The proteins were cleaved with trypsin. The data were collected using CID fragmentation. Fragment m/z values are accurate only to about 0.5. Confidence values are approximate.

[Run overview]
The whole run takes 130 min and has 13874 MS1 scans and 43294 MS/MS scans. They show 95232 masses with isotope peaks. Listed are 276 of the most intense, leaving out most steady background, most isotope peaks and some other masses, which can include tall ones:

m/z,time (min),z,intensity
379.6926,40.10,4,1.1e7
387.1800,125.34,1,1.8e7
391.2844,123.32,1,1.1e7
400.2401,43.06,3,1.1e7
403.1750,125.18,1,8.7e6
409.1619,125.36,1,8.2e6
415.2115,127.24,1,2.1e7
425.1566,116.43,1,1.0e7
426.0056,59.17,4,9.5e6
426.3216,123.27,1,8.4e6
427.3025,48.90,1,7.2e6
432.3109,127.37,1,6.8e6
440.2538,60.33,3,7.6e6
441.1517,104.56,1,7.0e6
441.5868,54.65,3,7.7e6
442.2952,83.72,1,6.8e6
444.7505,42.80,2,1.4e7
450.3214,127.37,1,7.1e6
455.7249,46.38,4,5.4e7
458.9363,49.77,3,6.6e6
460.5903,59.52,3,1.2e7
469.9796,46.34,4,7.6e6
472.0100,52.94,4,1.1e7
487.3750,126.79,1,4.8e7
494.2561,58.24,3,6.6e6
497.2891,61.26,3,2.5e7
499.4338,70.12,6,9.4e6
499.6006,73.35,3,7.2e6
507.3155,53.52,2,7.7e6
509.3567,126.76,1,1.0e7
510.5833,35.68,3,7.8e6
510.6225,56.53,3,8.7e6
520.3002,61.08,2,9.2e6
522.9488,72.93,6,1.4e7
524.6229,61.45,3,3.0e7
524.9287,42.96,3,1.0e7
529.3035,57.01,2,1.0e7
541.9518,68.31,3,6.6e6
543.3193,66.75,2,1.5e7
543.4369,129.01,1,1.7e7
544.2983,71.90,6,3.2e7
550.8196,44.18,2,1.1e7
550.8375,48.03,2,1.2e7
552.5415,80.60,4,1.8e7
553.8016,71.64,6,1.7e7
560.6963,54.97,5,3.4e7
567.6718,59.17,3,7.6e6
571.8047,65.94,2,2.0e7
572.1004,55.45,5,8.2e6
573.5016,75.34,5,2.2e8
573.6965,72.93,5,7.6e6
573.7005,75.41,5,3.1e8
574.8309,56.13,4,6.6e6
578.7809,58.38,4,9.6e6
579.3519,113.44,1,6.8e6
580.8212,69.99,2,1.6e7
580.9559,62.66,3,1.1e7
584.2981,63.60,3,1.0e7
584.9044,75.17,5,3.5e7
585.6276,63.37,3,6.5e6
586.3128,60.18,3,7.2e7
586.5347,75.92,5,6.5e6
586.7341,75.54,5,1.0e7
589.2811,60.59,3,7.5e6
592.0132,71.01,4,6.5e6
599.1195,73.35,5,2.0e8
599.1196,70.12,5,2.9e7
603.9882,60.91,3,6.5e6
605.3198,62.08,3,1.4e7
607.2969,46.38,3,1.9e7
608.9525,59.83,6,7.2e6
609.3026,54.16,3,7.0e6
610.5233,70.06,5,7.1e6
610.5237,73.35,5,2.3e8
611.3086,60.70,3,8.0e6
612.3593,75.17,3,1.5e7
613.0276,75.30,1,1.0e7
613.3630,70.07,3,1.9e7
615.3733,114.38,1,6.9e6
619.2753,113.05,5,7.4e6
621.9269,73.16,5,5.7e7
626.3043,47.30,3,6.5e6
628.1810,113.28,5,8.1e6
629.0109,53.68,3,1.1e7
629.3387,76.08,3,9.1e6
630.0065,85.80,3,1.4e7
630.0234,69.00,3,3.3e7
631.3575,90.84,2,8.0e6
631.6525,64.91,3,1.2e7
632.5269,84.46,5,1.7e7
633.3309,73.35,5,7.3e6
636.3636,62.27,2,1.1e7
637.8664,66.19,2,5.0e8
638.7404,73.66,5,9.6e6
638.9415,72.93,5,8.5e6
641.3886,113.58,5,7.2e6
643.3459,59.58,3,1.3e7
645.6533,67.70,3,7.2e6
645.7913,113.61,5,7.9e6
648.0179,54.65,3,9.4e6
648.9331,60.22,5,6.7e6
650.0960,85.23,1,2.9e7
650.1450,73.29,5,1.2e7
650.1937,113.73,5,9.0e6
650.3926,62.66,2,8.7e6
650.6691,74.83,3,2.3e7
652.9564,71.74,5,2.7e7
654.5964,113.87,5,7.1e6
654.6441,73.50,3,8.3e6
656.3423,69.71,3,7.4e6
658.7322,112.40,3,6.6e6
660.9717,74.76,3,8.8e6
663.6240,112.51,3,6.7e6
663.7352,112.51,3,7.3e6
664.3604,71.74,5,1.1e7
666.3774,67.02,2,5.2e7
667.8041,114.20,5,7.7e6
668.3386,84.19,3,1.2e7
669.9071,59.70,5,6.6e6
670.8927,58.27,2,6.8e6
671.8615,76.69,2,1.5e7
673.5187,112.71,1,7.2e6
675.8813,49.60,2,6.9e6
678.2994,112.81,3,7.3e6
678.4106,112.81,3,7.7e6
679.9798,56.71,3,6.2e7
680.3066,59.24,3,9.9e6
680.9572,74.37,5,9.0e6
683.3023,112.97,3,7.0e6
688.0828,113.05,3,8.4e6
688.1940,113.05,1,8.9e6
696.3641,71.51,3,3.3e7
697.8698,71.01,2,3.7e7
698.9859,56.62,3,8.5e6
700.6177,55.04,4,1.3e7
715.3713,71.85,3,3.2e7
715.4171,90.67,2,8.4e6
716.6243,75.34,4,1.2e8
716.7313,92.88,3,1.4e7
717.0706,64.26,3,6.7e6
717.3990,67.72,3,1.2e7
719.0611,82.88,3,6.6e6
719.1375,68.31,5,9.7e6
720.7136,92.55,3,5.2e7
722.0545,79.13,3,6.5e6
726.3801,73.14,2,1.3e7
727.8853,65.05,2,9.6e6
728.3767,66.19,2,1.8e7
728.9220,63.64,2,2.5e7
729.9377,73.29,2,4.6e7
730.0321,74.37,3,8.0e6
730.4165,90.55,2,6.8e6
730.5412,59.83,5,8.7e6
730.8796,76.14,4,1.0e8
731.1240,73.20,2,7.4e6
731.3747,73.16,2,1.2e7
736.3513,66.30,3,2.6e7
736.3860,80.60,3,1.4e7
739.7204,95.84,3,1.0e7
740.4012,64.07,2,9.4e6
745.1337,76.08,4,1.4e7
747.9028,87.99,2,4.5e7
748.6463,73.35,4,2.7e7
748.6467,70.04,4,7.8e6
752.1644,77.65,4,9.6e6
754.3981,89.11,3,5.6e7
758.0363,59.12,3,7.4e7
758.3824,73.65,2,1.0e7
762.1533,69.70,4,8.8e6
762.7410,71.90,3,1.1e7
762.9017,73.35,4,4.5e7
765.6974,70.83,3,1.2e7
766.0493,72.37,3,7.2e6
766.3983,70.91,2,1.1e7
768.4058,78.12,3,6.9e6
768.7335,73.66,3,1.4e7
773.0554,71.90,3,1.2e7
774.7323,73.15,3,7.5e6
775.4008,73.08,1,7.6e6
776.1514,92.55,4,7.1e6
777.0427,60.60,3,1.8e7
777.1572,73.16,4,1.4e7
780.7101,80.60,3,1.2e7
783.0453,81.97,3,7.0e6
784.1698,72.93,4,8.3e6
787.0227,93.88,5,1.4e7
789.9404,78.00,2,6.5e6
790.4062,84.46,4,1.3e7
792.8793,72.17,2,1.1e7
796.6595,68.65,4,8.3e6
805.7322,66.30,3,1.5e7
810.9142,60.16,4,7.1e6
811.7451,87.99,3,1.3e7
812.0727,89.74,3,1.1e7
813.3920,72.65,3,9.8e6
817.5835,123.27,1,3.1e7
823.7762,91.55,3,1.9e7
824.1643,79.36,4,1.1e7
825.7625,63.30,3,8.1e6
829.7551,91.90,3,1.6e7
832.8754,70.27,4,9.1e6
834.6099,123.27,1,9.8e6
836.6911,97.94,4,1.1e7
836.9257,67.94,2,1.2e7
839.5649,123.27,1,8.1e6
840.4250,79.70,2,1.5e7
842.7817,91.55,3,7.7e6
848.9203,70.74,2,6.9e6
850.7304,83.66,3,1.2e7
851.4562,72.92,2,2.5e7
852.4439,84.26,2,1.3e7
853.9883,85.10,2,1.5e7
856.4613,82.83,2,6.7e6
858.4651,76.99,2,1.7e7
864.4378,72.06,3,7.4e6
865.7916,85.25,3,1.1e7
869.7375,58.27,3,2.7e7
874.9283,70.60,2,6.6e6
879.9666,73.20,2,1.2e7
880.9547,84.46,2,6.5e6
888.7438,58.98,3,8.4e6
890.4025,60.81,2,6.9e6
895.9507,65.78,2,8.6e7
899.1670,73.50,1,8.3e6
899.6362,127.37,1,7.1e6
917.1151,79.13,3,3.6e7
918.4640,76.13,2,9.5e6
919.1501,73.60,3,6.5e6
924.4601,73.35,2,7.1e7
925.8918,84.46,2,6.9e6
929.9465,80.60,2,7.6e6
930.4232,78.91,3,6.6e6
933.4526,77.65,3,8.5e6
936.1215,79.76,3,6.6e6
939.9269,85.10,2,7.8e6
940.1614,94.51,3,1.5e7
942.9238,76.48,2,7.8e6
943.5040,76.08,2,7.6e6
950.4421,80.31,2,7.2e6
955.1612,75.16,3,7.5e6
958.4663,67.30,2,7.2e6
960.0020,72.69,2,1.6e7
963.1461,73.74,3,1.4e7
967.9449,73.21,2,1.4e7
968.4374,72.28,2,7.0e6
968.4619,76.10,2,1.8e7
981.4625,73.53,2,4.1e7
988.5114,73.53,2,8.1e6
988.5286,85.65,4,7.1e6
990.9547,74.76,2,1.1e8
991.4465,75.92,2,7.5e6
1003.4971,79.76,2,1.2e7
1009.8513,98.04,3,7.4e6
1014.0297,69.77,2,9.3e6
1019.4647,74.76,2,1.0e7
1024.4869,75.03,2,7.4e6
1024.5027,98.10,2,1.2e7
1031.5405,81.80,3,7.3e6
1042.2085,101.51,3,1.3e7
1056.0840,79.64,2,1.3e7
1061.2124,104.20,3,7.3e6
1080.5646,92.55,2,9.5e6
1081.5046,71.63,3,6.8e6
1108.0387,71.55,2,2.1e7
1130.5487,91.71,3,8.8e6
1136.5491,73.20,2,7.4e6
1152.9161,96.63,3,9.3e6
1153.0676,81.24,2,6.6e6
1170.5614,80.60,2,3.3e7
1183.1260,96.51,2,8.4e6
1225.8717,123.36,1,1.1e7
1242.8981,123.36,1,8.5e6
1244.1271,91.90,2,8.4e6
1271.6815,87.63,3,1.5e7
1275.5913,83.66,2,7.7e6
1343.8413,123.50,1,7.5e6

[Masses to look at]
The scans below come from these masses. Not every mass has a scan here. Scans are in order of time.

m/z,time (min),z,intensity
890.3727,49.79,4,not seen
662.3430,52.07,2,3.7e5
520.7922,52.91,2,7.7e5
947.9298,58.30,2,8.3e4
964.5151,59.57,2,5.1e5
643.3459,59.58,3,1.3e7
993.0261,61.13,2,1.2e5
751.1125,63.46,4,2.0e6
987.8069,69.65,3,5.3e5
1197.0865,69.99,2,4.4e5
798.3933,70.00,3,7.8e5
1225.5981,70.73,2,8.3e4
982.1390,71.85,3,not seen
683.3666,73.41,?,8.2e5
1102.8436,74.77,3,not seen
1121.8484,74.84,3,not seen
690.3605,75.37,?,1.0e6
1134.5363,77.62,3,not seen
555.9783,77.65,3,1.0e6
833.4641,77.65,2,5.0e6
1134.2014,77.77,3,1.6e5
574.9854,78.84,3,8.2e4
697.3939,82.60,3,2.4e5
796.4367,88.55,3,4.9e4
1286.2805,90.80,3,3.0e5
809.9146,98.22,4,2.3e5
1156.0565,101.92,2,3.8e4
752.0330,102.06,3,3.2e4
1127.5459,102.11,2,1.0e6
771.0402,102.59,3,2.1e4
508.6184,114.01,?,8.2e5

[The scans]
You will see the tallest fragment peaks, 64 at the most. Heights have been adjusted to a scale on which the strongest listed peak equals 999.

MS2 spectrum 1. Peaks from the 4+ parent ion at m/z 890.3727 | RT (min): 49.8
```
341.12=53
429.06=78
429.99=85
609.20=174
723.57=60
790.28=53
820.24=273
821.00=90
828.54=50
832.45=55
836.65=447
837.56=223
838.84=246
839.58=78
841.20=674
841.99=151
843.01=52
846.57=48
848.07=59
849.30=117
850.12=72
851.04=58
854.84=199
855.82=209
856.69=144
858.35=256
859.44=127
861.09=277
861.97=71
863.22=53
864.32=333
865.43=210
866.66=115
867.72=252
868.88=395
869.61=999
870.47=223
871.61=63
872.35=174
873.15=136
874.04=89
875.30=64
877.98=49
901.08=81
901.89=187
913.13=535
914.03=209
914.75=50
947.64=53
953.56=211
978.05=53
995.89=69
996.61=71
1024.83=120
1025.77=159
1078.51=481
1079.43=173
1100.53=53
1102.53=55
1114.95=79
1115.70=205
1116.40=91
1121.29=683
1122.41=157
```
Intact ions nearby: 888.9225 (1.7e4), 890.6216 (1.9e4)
First choice: VVQC(+57.02)SQRPC(+57.02)EDSC(+57.02)QPGFSYVLH(+57.02)EGEC(+57.02)C(+57.02)GR
ID confidence: 25%
Peak identities:
b7++: 429.99
y15+++: 609.20
y14++: 864.32
y21+++: 868.88
y15++: 913.13
y23+++: 953.56
y26+++: 1078.51
y18++: 1100.53
b9: 1115.70

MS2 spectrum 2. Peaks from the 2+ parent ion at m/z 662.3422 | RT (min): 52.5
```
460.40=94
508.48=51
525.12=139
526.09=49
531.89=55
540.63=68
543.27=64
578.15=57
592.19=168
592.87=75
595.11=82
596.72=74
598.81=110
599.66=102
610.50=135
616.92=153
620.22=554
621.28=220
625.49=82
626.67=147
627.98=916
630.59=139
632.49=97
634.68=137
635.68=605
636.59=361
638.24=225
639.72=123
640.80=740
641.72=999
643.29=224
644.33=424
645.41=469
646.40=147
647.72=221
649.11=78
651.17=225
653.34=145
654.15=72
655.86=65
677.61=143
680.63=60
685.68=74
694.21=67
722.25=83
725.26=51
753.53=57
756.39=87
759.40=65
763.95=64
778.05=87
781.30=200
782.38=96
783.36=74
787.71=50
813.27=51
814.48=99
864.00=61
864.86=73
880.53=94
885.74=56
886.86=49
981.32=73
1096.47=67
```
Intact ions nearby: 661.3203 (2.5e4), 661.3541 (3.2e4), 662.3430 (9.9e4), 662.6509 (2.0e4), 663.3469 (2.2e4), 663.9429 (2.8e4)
First choice: (+57.02)-IGDTVSFSIEAK
ID confidence: 30%
Peak identities:
y4: 460.40
b5: 543.27
parent-H2O++: 653.34
b7-H2O: 759.40
y7: 781.30
y7 iso1: 782.38
y8: 880.53
y10: 1096.47

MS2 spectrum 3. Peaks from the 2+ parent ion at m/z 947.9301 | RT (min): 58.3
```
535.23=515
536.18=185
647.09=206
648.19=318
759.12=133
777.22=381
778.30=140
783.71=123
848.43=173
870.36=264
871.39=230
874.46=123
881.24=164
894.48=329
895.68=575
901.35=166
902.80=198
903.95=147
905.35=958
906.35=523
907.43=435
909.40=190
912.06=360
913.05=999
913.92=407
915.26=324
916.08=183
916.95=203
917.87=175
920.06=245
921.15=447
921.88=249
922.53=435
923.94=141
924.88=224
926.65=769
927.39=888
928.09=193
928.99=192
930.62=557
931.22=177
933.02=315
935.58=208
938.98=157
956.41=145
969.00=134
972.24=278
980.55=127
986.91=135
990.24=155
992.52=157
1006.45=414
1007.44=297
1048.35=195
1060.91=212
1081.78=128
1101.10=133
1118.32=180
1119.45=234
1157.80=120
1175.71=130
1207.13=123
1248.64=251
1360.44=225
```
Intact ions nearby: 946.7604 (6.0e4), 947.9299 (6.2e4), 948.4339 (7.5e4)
First choice: LEC(+57.02)EDELTGAEISC(+57.02)LR
ID confidence: 99%
Peak identities:
y4: 535.23
y4 iso1: 536.18
b5: 647.09
y5: 648.19
y6: 777.22
y6 iso1: 778.30
y7: 848.43
y8: 905.35
y8 iso1: 906.35
parent-H2O++: 938.98
b8-H2O: 972.24
b8: 990.24
y9: 1006.45
y9 iso1: 1007.44
b10: 1118.32
y10: 1119.45
y11: 1248.64
b12: 1360.44

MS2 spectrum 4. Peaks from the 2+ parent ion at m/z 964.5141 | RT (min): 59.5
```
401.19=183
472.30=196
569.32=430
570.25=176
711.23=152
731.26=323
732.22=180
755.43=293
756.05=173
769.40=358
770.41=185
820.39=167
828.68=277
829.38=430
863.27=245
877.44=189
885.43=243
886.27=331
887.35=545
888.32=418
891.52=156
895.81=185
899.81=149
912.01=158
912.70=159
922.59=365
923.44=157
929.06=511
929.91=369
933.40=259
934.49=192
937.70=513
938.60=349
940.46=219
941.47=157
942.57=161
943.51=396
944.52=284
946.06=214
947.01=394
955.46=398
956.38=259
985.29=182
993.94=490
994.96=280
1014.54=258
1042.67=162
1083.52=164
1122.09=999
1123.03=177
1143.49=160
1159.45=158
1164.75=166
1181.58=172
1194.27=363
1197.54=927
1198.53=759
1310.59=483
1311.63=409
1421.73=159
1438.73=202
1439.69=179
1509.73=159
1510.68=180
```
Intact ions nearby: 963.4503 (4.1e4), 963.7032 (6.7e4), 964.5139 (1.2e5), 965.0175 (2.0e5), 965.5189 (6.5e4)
First choice: SALFAQINQGESITHALK
ID confidence: 99%
Peak identities:
b4-H2O: 401.19
b5-H2O: 472.30
y5: 569.32
y5 iso1: 570.25
b7: 731.26
b7 iso1: 732.22
y14++: 755.43
y7: 769.40
y7 iso1: 770.41
y15++: 829.38
y16++: 885.43
b17++: 891.52
y10: 1083.52
b11: 1159.45
y11: 1197.54
y11 iso1: 1198.53
y12: 1310.59
y12 iso1: 1311.63
y13-NH3: 1421.73
y13: 1438.73
y13 iso1: 1439.69
y14: 1509.73
y14 iso1: 1510.68

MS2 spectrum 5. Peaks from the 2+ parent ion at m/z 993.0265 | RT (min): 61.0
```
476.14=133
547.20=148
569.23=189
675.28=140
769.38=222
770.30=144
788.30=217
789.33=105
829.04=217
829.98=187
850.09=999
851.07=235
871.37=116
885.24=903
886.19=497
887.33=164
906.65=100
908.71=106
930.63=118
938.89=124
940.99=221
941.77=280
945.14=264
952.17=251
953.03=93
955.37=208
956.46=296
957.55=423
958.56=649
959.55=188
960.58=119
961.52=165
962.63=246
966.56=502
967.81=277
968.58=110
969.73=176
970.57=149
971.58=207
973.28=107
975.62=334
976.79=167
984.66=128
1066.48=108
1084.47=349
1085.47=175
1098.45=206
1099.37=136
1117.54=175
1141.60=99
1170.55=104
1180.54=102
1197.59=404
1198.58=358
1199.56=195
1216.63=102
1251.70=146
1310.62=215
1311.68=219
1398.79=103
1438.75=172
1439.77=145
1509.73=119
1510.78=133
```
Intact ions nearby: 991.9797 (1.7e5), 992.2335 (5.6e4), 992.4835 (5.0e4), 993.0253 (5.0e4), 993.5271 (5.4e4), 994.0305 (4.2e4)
Relative to scan 4, this peptide measures about 57.02 Da heavier. The peaks in common include that scan's y5, y7, y11, y12, y13, y14 and y15++. Moved by the same mass: scan 4's b7 to 788.30, b11 to 1216.63.
First choice: (+57.02)-SALFAQINQGESITHALK
ID confidence: 65%
Peak identities:
b4: 476.14
b5: 547.20
y5: 569.23
b6: 675.28
y7: 769.38
b7: 788.30
b7 iso1: 789.33
y15++: 829.04
y16++ or b8-NH3: 885.24
y9: 955.37
y10-NH3: 1066.48
y11-NH3: 1180.54
y11: 1197.59
y11 iso1: 1198.58
b11: 1216.63
y12: 1310.62
y12 iso1: 1311.68
y13: 1438.75
y13 iso1: 1439.77
y14: 1509.73
y14 iso1: 1510.78

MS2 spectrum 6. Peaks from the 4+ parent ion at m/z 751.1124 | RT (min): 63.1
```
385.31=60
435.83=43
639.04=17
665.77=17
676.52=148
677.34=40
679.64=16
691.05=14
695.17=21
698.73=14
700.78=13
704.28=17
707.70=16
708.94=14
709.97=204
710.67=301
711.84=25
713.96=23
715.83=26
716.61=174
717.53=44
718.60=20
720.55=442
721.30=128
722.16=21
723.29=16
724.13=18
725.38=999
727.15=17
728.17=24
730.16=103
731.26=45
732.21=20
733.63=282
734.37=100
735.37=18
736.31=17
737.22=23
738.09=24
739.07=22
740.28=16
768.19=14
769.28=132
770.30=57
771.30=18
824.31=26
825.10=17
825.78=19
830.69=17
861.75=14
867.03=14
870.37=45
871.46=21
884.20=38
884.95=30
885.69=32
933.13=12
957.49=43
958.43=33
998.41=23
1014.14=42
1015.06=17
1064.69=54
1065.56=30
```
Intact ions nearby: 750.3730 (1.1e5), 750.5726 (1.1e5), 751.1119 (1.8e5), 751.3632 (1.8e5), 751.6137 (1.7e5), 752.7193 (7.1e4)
First choice: unknown

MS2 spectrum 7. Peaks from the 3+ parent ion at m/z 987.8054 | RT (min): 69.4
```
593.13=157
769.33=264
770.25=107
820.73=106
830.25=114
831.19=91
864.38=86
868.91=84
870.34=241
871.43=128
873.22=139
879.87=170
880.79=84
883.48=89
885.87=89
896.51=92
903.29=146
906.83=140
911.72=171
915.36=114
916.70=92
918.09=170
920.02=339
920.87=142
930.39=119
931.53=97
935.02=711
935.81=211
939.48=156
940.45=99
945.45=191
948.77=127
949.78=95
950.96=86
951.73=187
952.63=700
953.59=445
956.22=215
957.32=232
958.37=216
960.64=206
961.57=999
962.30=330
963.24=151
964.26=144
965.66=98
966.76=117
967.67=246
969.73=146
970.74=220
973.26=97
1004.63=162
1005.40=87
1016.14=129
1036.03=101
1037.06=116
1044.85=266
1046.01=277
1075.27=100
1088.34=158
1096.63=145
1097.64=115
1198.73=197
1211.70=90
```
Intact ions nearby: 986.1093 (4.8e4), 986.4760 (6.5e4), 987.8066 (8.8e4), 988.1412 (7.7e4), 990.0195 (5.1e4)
First choice: ATFM(+15.99)VGSYGPRPEEYEFLTPVEEAPK at M+1
ID confidence: 25%
Peak identities:
y7: 769.33
y7 iso1: 770.25
y8: 870.34
y8 iso1: 871.43
b9: 930.39
y16++: 967.67
y17++: 1016.14
y18++: 1044.85
b18++: 1046.01
b19++: 1096.63

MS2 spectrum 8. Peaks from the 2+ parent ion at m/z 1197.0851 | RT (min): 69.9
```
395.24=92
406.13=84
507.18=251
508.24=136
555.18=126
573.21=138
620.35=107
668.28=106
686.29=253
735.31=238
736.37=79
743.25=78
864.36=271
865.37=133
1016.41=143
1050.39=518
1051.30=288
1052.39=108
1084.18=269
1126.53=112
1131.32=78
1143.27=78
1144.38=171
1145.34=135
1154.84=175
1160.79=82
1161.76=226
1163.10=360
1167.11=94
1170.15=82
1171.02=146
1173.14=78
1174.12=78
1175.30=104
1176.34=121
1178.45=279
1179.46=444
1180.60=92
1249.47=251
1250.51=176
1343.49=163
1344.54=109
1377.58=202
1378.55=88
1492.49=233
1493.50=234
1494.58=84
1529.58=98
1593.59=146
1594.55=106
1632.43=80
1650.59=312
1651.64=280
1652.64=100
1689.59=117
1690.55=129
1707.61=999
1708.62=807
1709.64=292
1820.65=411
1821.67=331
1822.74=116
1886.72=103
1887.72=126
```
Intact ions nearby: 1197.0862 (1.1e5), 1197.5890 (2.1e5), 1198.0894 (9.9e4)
First choice: LLC(+57.02)SVIGGTDQAQWEDITGTTK
ID confidence: 99%
Peak identities:
y4: 406.13
y5: 507.18
b5-H2O: 555.18
b5: 573.21
y6: 620.35
b6-H2O: 668.28
b6: 686.29
y7: 735.31
y7 iso1: 736.37
b7: 743.25
y8: 864.36
y8 iso1: 865.37
b10: 1016.41
y9: 1050.39
y9 iso1: 1051.30
y20++: 1084.18
b11-H2O: 1126.53
y21-H2O++: 1131.32
b11: 1144.38
b11 iso1: 1145.34
y10: 1178.45
y11: 1249.47
y11 iso1: 1250.51
b13: 1343.49
b13 iso1: 1344.54
y12: 1377.58
y12 iso1: 1378.55
y13: 1492.49
y13 iso1: 1493.50
b14: 1529.58
y14: 1593.59
y14 iso1: 1594.55
y15: 1650.59
y15 iso1: 1651.64
y16: 1707.61
y16 iso1: 1708.62
y17: 1820.65
y17 iso1: 1821.67
b17: 1886.72
b17 iso1: 1887.72

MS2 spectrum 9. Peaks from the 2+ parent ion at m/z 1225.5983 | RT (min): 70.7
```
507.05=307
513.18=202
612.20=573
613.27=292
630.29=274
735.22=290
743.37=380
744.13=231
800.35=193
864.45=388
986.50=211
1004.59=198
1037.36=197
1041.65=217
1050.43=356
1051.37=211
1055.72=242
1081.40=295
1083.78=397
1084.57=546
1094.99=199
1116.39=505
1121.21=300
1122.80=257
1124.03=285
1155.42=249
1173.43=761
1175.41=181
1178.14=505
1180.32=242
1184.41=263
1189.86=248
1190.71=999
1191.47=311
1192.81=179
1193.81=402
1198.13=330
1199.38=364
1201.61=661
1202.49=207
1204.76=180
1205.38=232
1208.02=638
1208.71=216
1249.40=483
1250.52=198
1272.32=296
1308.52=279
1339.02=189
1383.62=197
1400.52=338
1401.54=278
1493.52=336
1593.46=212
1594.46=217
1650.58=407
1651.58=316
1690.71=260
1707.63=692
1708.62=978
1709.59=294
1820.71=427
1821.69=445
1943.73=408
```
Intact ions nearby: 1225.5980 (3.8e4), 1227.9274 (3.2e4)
Relative to scan 8, the neutral mass is about 57.03 Da heavier. The peaks in common include scan 8's y9, y10, y11, y14, y15, y16, y17 and y20++. Moved by the same mass: scan 8's b5 to 630.29, b6 to 743.37, b7 to 800.35, b11 to 1201.61, b13 to 1400.52.
First choice: (+57.02)-LLC(+57.02)SVIGGTDQAQWEDITGTTK
ID confidence: 60%
Peak identities:
y5: 507.05
b4-H2O: 513.18
b5-H2O: 612.20
b5-H2O iso1: 613.27
b5: 630.29
y7: 735.22
b6: 743.37
b7: 800.35
y8: 864.45
y9: 1050.43
y9 iso1: 1051.37
y20++: 1083.78
y10: 1178.14
b11-NH3: 1184.41
b11: 1201.61
b11 iso1: 1202.49
y11: 1249.40
y11 iso1: 1250.52
b12: 1272.32
b13-NH3: 1383.62
b13: 1400.52
b13 iso1: 1401.54
y14: 1593.46
y14 iso1: 1594.46
y15: 1650.58
y15 iso1: 1651.58
y16-NH3: 1690.71
y16: 1707.63
y17: 1820.71
y17 iso1: 1821.69
b17: 1943.73

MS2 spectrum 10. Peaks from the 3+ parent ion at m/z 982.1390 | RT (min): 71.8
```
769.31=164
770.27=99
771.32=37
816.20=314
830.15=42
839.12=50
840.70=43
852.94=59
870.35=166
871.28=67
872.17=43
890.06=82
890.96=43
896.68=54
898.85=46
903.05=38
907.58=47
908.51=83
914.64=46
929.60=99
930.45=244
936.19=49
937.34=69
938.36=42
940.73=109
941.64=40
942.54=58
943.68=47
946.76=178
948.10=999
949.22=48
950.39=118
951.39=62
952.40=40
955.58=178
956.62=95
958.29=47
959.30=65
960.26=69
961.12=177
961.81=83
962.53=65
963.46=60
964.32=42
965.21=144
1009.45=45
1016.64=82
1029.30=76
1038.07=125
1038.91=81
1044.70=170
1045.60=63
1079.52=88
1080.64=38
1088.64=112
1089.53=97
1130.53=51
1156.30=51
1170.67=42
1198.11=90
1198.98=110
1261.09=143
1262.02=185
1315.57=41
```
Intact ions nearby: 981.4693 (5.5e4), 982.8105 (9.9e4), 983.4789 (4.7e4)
First choice: ATFMVGSYGPRPEEYEFLTPVEEAPK
ID confidence: 90%
Peak identities:
y7: 769.31
y7 iso1: 770.27
y8: 870.35
y8 iso1: 871.28
b18++: 1038.07
y18++: 1044.70
b19-H2O++: 1079.52
b19++: 1088.64
y10: 1130.53
y21++: 1198.11

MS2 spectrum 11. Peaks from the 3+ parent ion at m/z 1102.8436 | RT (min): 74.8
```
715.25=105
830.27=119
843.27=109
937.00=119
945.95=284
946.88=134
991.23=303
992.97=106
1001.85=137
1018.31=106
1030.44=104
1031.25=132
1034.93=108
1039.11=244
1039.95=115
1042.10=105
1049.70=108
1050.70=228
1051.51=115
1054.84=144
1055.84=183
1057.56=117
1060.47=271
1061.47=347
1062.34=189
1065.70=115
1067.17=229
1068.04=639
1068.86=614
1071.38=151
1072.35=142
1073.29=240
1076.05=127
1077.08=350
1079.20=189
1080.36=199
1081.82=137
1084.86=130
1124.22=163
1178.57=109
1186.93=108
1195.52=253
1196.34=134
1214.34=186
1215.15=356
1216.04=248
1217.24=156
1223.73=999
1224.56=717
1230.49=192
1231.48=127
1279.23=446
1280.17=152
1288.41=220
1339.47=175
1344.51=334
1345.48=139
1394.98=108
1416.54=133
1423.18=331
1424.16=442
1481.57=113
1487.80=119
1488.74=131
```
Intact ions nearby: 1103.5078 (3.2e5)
First choice: GGAFEGTLQGPFGHGYGEGAGEGIDDAEWVVAR
ID confidence: 90%
Peak identities:
b8-H2O: 715.25
y7: 830.27
b20++: 945.95
b22++: 1039.11
y9: 1060.47
y21++: 1073.29
b24++: 1124.22
y24++: 1223.73
y11: 1230.49
y11 iso1: 1231.48
y26++: 1344.51
y27++: 1394.98
y13: 1416.54
y28++: 1423.18
b30++: 1481.57
y14 or y29++: 1487.80

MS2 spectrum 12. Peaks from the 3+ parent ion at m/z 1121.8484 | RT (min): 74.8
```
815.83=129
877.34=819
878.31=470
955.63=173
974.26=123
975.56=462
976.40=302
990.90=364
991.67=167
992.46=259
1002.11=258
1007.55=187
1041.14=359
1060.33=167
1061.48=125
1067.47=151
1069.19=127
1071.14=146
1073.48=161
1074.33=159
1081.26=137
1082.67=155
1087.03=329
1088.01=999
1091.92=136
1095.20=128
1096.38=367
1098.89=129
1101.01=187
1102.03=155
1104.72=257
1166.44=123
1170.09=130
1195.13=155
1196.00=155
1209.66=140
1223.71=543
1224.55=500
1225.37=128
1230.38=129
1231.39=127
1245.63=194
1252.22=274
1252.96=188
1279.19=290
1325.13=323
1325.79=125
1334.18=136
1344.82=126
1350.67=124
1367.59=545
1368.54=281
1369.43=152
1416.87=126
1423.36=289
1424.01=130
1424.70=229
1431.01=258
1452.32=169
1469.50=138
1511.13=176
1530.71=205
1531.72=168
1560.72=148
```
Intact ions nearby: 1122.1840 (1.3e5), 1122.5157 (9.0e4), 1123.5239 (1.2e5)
First choice: (+57.02)-GGAFEGTLQGPFGHGYGEGAGEGIDDAEWVVAR
ID confidence: 35%
Peak identities:
b10: 975.56
b10 iso1: 976.40
y30+++: 1041.14
y9: 1060.33
y9 iso1: 1061.48
b22++: 1067.47
b23-H2O++: 1087.03
b23++: 1096.38
y23++: 1195.13
y24++: 1223.71
b28++: 1367.59
y13: 1416.87
y28++: 1423.36

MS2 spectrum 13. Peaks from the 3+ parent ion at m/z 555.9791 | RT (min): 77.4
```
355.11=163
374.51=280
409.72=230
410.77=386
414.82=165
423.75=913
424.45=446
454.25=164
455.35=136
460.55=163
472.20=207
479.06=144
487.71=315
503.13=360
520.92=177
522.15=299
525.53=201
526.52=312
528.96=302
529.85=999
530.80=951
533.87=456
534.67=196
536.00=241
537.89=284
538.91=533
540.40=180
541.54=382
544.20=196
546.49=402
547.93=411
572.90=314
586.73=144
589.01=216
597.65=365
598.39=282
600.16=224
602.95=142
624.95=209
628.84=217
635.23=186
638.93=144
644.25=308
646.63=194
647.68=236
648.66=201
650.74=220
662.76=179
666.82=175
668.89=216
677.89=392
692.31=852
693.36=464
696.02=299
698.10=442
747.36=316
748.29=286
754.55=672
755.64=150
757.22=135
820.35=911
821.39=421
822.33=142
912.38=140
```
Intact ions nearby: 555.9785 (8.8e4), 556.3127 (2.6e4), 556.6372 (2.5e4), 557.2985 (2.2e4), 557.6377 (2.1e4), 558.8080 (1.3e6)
First choice: SALTVQFVQGIFVEK
ID confidence: 99%
Peak identities:
b4-H2O: 355.11
y7++: 410.77
b8++: 423.75
b5-H2O: 454.25
y8++: 460.55
b5: 472.20
b9++: 487.71
y4: 522.15
y9++: 533.87
b11++: 572.90
y10++: 597.65
b6: 600.16
y5: 635.23
b12++: 646.63
y11++: 647.68
y6: 692.31
y6 iso1: 693.36
b13++: 696.02
y12++: 698.10
b7: 747.36
y13++: 754.55
y7: 820.35
y7 iso1: 821.39

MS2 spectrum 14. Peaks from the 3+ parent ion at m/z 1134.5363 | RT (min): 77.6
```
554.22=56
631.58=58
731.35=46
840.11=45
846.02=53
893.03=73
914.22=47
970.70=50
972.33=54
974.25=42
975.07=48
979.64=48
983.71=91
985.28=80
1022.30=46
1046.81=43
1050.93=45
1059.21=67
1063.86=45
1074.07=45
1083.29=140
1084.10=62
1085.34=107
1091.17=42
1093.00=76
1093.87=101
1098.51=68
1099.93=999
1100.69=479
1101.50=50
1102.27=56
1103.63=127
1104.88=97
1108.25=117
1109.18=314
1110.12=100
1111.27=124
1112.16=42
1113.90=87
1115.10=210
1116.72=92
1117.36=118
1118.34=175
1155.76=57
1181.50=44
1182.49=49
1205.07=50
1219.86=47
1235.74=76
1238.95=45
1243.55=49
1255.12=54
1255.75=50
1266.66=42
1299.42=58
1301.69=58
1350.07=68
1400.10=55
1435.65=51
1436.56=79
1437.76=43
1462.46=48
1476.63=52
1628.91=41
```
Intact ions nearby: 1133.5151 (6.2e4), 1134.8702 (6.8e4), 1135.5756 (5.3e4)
First choice: NKDVFQC(+57.02)EVQNVNFQDPASASESINFWVK at M+1
ID confidence: 55%
Peak identities:
b12++: 731.35
y15++: 840.11
y17++: 970.70
b16++: 983.71
b9-NH3: 1103.63
y9: 1109.18
y9 iso1: 1110.12
b19++: 1111.27
y13: 1435.65

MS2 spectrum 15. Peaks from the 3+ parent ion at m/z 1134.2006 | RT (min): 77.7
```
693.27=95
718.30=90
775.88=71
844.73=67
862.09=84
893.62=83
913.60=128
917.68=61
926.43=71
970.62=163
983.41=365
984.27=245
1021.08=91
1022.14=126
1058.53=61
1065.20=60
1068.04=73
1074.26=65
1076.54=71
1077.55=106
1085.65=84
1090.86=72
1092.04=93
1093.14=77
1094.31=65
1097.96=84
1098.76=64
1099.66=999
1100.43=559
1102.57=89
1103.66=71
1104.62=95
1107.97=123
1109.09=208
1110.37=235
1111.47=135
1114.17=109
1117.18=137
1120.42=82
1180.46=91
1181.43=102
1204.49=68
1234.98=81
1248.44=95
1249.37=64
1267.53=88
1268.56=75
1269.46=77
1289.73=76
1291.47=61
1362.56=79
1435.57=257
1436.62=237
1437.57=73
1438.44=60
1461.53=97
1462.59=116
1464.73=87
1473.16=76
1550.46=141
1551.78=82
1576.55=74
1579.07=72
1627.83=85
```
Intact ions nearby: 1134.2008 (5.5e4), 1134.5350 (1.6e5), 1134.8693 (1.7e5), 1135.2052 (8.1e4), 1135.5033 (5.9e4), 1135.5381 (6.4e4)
First choice: NKDVFQC(+57.02)EVQNVNFQDPASASESINFWVK
ID confidence: 99%
Peak identities:
y5: 693.27
y13++: 718.30
y14++: 775.88
b14++: 862.09
y16++: 913.60
y17++: 970.62
b16++: 983.41
b8: 1021.08
y8: 1022.14
b9: 1120.42
y10: 1180.46
b10: 1248.44
y11: 1267.53
y11 iso1: 1268.56
b11: 1362.56
y13: 1435.57
y13 iso1: 1436.62
b12: 1461.53
y14: 1550.46
b28++: 1627.83

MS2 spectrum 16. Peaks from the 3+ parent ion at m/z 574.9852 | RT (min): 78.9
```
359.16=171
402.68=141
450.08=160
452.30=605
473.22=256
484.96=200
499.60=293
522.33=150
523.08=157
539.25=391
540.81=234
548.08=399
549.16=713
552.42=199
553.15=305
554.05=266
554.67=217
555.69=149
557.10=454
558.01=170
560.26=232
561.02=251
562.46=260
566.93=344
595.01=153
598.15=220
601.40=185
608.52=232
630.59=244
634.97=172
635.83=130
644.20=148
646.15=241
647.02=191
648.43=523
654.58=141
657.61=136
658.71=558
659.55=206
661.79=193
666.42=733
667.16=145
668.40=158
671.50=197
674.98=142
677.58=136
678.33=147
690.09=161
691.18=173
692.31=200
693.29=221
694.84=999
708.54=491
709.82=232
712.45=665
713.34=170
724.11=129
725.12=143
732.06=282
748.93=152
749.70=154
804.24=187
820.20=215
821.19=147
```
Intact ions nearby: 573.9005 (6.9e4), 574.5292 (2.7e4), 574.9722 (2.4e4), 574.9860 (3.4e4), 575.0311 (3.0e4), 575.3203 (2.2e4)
First choice: (+57.02)-SALTVQFVQGIFVEK
ID confidence: 30%
Peak identities:
b8++: 452.30
y4: 522.33
b11++: 601.40
b12++: 674.98
y6: 692.31

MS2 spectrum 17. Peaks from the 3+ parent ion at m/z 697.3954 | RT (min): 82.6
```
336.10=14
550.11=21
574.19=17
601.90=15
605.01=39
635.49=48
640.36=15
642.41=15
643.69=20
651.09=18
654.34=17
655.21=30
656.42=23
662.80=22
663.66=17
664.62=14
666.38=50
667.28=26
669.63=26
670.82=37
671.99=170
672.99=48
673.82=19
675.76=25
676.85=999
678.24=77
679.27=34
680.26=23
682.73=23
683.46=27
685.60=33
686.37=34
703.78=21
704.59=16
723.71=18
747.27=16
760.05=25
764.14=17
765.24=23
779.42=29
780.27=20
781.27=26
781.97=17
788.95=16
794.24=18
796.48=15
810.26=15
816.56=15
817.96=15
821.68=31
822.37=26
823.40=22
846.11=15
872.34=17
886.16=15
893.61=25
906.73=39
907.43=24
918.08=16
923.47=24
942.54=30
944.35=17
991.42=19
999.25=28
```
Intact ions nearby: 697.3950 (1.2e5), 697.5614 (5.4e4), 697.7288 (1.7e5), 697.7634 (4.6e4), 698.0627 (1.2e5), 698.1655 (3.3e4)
First choice: unassigned

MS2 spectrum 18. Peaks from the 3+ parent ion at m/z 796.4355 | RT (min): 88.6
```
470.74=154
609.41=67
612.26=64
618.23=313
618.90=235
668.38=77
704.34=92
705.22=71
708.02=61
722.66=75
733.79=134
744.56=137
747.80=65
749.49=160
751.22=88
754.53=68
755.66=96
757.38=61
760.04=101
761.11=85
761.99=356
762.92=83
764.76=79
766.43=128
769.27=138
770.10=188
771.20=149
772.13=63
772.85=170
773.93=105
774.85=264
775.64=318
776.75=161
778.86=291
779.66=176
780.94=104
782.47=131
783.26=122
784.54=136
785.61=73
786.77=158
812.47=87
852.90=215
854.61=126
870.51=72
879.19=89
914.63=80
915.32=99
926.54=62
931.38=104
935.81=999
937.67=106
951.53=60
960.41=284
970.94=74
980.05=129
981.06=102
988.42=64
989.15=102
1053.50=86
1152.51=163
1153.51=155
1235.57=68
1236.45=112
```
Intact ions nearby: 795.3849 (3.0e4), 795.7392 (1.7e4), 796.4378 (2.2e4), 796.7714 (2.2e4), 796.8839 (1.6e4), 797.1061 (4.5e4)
First choice: unidentified

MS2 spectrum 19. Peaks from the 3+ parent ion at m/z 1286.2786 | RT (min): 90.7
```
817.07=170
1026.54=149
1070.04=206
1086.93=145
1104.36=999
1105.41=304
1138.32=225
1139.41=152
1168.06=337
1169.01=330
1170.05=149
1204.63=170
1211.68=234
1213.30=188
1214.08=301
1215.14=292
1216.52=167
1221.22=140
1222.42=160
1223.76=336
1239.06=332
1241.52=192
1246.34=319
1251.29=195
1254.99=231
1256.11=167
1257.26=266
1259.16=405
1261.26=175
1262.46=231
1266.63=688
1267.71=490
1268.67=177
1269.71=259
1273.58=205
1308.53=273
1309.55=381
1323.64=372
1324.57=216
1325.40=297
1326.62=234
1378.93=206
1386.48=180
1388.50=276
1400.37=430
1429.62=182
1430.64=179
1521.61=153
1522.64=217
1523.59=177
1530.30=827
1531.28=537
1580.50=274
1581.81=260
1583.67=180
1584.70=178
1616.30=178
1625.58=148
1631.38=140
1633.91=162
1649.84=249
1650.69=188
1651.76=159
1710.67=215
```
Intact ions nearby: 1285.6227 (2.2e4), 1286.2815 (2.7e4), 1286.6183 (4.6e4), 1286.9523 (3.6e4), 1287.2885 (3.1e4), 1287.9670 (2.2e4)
First choice: QLETVRELLENPVQPIN(+0.98)DMSYFGC(+57.02)LDSVMENSK
ID confidence: 40%
Alternatives: QLETVRELLEN(+0.98)PVQPINDMSYFGC(+57.02)LDSVMENSK - 10%; QLETVRELLENPVQPINDMSYFGC(+57.02)LDSVMENSK at M+1 - 5%; QLETVRELLENPVQ(+0.98)PINDMSYFGC(+57.02)LDSVMENSK - 5%
Peak identities for the first candidate:
y19++: 1104.36
y20++: 1168.06
y11-H2O: 1221.22
y11: 1239.06
y22++: 1266.63
b11-NH3: 1308.53
b22++: 1309.55
y23++: 1323.64
b11: 1325.40
y12: 1386.48
b13: 1521.61
b28++: 1625.58
b14: 1649.84
b14 iso1: 1650.69

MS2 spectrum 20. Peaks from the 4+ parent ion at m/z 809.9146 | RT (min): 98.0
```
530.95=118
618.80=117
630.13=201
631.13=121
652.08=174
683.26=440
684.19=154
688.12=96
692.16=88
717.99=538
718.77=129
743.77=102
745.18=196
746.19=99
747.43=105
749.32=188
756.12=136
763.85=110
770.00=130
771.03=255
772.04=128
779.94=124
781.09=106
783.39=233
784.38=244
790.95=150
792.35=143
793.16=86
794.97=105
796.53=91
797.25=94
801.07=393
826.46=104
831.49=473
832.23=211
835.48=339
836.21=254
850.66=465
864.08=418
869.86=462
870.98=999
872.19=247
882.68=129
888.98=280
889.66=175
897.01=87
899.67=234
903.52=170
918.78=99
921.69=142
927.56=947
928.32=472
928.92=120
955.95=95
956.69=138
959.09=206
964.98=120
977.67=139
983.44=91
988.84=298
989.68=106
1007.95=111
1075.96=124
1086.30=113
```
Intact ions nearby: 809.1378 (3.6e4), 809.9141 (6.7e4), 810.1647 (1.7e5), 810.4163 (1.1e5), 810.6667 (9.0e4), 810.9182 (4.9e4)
First choice: unassigned

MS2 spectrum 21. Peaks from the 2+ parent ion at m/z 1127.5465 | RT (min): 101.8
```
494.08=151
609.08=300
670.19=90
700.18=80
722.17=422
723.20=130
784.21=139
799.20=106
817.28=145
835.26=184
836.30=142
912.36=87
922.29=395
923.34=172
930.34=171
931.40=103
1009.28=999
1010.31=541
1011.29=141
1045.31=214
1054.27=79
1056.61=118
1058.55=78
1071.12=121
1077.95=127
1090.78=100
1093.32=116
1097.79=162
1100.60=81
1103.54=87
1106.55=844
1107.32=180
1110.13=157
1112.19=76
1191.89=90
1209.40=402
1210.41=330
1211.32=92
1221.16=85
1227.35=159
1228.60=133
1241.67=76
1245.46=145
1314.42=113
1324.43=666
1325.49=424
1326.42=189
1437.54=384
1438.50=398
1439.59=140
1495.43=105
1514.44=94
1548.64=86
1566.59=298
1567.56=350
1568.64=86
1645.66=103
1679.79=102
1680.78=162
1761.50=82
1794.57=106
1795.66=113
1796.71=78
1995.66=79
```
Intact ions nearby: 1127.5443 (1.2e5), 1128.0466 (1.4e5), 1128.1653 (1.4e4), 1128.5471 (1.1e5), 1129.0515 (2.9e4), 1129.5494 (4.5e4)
First choice: VC(+57.02)SIDLEIDSLSSLLDDMTK
ID confidence: 99%
Peak identities:
y4: 494.08
y5: 609.08
b6-H2O: 670.19
y6: 722.17
y6 iso1: 723.20
y14++: 784.21
b7-H2O: 799.20
b7 or y7-H2O: 817.28
y7: 835.26
b8-H2O: 912.36
y8: 922.29
y8 iso1: 923.34
b8: 930.34
b8 iso1: 931.40
y9: 1009.28
y9 iso1: 1010.31
b9: 1045.31
y19++: 1077.95
y11: 1209.40
y11 iso1: 1210.41
b11-H2O: 1227.35
b11: 1245.46
b12-H2O: 1314.42
y12: 1324.43
y12 iso1: 1325.49
y13: 1437.54
y13 iso1: 1438.50
y14-H2O: 1548.64
y14: 1566.59
y14 iso1: 1567.56
b15: 1645.66
y15: 1679.79
y16: 1794.57
y16 iso1: 1795.66

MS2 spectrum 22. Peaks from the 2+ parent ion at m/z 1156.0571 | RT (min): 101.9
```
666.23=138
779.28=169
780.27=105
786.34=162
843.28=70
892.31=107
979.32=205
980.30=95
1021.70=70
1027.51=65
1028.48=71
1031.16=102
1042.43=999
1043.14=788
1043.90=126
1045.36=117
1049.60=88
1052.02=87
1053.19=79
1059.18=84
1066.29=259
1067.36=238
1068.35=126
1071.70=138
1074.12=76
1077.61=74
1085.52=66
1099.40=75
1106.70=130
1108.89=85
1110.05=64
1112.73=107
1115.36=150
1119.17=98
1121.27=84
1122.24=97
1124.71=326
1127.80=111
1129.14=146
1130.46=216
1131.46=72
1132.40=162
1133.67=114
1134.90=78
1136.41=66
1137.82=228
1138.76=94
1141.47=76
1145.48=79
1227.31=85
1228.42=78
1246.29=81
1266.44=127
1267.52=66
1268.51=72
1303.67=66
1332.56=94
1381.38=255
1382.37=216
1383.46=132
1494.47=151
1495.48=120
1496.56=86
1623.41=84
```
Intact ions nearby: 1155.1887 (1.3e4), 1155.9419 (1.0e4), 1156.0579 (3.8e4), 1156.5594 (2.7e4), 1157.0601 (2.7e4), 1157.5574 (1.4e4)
First choice: VC(+57.02)SIDLEIDSLSSLLD(+57.02)DMTK
ID confidence: 25%
Alternatives: VC(+57.02)SIDLEIDSLSSLLDD(+57.02)MTK - 25%; VC(+57.02)SIDLEIDSLSSLLDDM(+57.02)TK - 20%
Peak identities for the first candidate:
y5: 666.23
y6: 779.28
y6 iso1: 780.27
y7: 892.31
y8: 979.32
y8 iso1: 980.30
b9-H2O: 1027.51
b9: 1045.36
y9: 1066.29
y19++: 1106.70
b10: 1132.40
b11-H2O: 1227.31
b11-H2O iso1: 1228.42
y11: 1266.44
y11 iso1: 1267.52
b12: 1332.56
y12: 1381.38
y12 iso1: 1382.37
y13: 1494.47
y13 iso1: 1495.48
y14: 1623.41

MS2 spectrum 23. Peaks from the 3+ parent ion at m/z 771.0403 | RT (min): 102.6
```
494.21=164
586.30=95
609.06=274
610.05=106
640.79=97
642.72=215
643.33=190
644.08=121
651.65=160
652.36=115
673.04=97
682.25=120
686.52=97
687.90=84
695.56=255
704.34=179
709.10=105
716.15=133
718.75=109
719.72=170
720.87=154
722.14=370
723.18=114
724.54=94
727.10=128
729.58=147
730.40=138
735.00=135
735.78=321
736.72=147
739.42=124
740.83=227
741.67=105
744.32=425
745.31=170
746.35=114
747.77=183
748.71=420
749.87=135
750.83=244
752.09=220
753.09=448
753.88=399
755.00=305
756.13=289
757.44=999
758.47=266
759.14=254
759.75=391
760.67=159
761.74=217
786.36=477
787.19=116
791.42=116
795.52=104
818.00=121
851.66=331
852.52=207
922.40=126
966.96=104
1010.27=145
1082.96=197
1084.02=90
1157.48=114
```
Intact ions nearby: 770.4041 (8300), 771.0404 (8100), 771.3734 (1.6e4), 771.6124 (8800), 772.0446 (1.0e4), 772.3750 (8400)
First choice: (+57.02)-VC(+57.02)SIDLEIDSLSSLLDDMTK
ID confidence: 35%
Peak identities:
y4: 494.21
y5: 609.06
y5 iso1: 610.05
b12++: 695.56
y6-H2O: 704.34
y6: 722.14
y6 iso1: 723.18
b14-H2O++: 786.36
b14++: 795.52
b15++: 851.66
y8: 922.40
b17++: 966.96
b19++: 1082.96

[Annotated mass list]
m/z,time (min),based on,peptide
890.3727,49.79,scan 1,VVQC(+57.02)SQRPC(+57.02)EDSC(+57.02)QPGFSYVLH(+57.02)EGEC(+57.02)C(+57.02)GR (only a guess)
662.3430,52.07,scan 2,(+57.02)-IGDTVSFSIEAK (only a guess)
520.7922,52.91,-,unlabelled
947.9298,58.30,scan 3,LEC(+57.02)EDELTGAEISC(+57.02)LR
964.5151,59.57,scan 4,SALFAQINQGESITHALK
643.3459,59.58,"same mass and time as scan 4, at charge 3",SALFAQINQGESITHALK
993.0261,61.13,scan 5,(+57.02)-SALFAQINQGESITHALK (uncertain)
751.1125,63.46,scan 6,unlabelled
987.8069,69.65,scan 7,ATFM(+15.99)VGSYGPRPEEYEFLTPVEEAPK at M+1 (only a guess)
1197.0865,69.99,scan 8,LLC(+57.02)SVIGGTDQAQWEDITGTTK
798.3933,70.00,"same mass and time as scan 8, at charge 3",LLC(+57.02)SVIGGTDQAQWEDITGTTK
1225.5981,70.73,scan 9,(+57.02)-LLC(+57.02)SVIGGTDQAQWEDITGTTK (uncertain)
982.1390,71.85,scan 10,ATFMVGSYGPRPEEYEFLTPVEEAPK
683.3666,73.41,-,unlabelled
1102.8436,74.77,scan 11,GGAFEGTLQGPFGHGYGEGAGEGIDDAEWVVAR
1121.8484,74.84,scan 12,(+57.02)-GGAFEGTLQGPFGHGYGEGAGEGIDDAEWVVAR (only a guess)
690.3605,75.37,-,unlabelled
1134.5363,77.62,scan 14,NKDVFQC(+57.02)EVQNVNFQDPASASESINFWVK at M+1 (uncertain)
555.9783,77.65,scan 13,SALTVQFVQGIFVEK
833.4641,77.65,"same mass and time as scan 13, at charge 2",SALTVQFVQGIFVEK
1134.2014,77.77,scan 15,NKDVFQC(+57.02)EVQNVNFQDPASASESINFWVK
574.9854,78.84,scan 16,(+57.02)-SALTVQFVQGIFVEK (only a guess)
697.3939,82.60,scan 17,unlabelled
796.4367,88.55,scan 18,unlabelled
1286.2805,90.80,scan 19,QLETVRELLENPVQPIN(+0.98)DMSYFGC(+57.02)LDSVMENSK (only a guess)
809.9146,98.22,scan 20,unlabelled
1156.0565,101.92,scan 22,VC(+57.02)SIDLEIDSLSSLLD(+57.02)DMTK (only a guess)
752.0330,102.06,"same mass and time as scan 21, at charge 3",VC(+57.02)SIDLEIDSLSSLLDDMTK
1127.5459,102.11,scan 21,VC(+57.02)SIDLEIDSLSSLLDDMTK
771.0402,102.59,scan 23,(+57.02)-VC(+57.02)SIDLEIDSLSSLLDDMTK (only a guess)
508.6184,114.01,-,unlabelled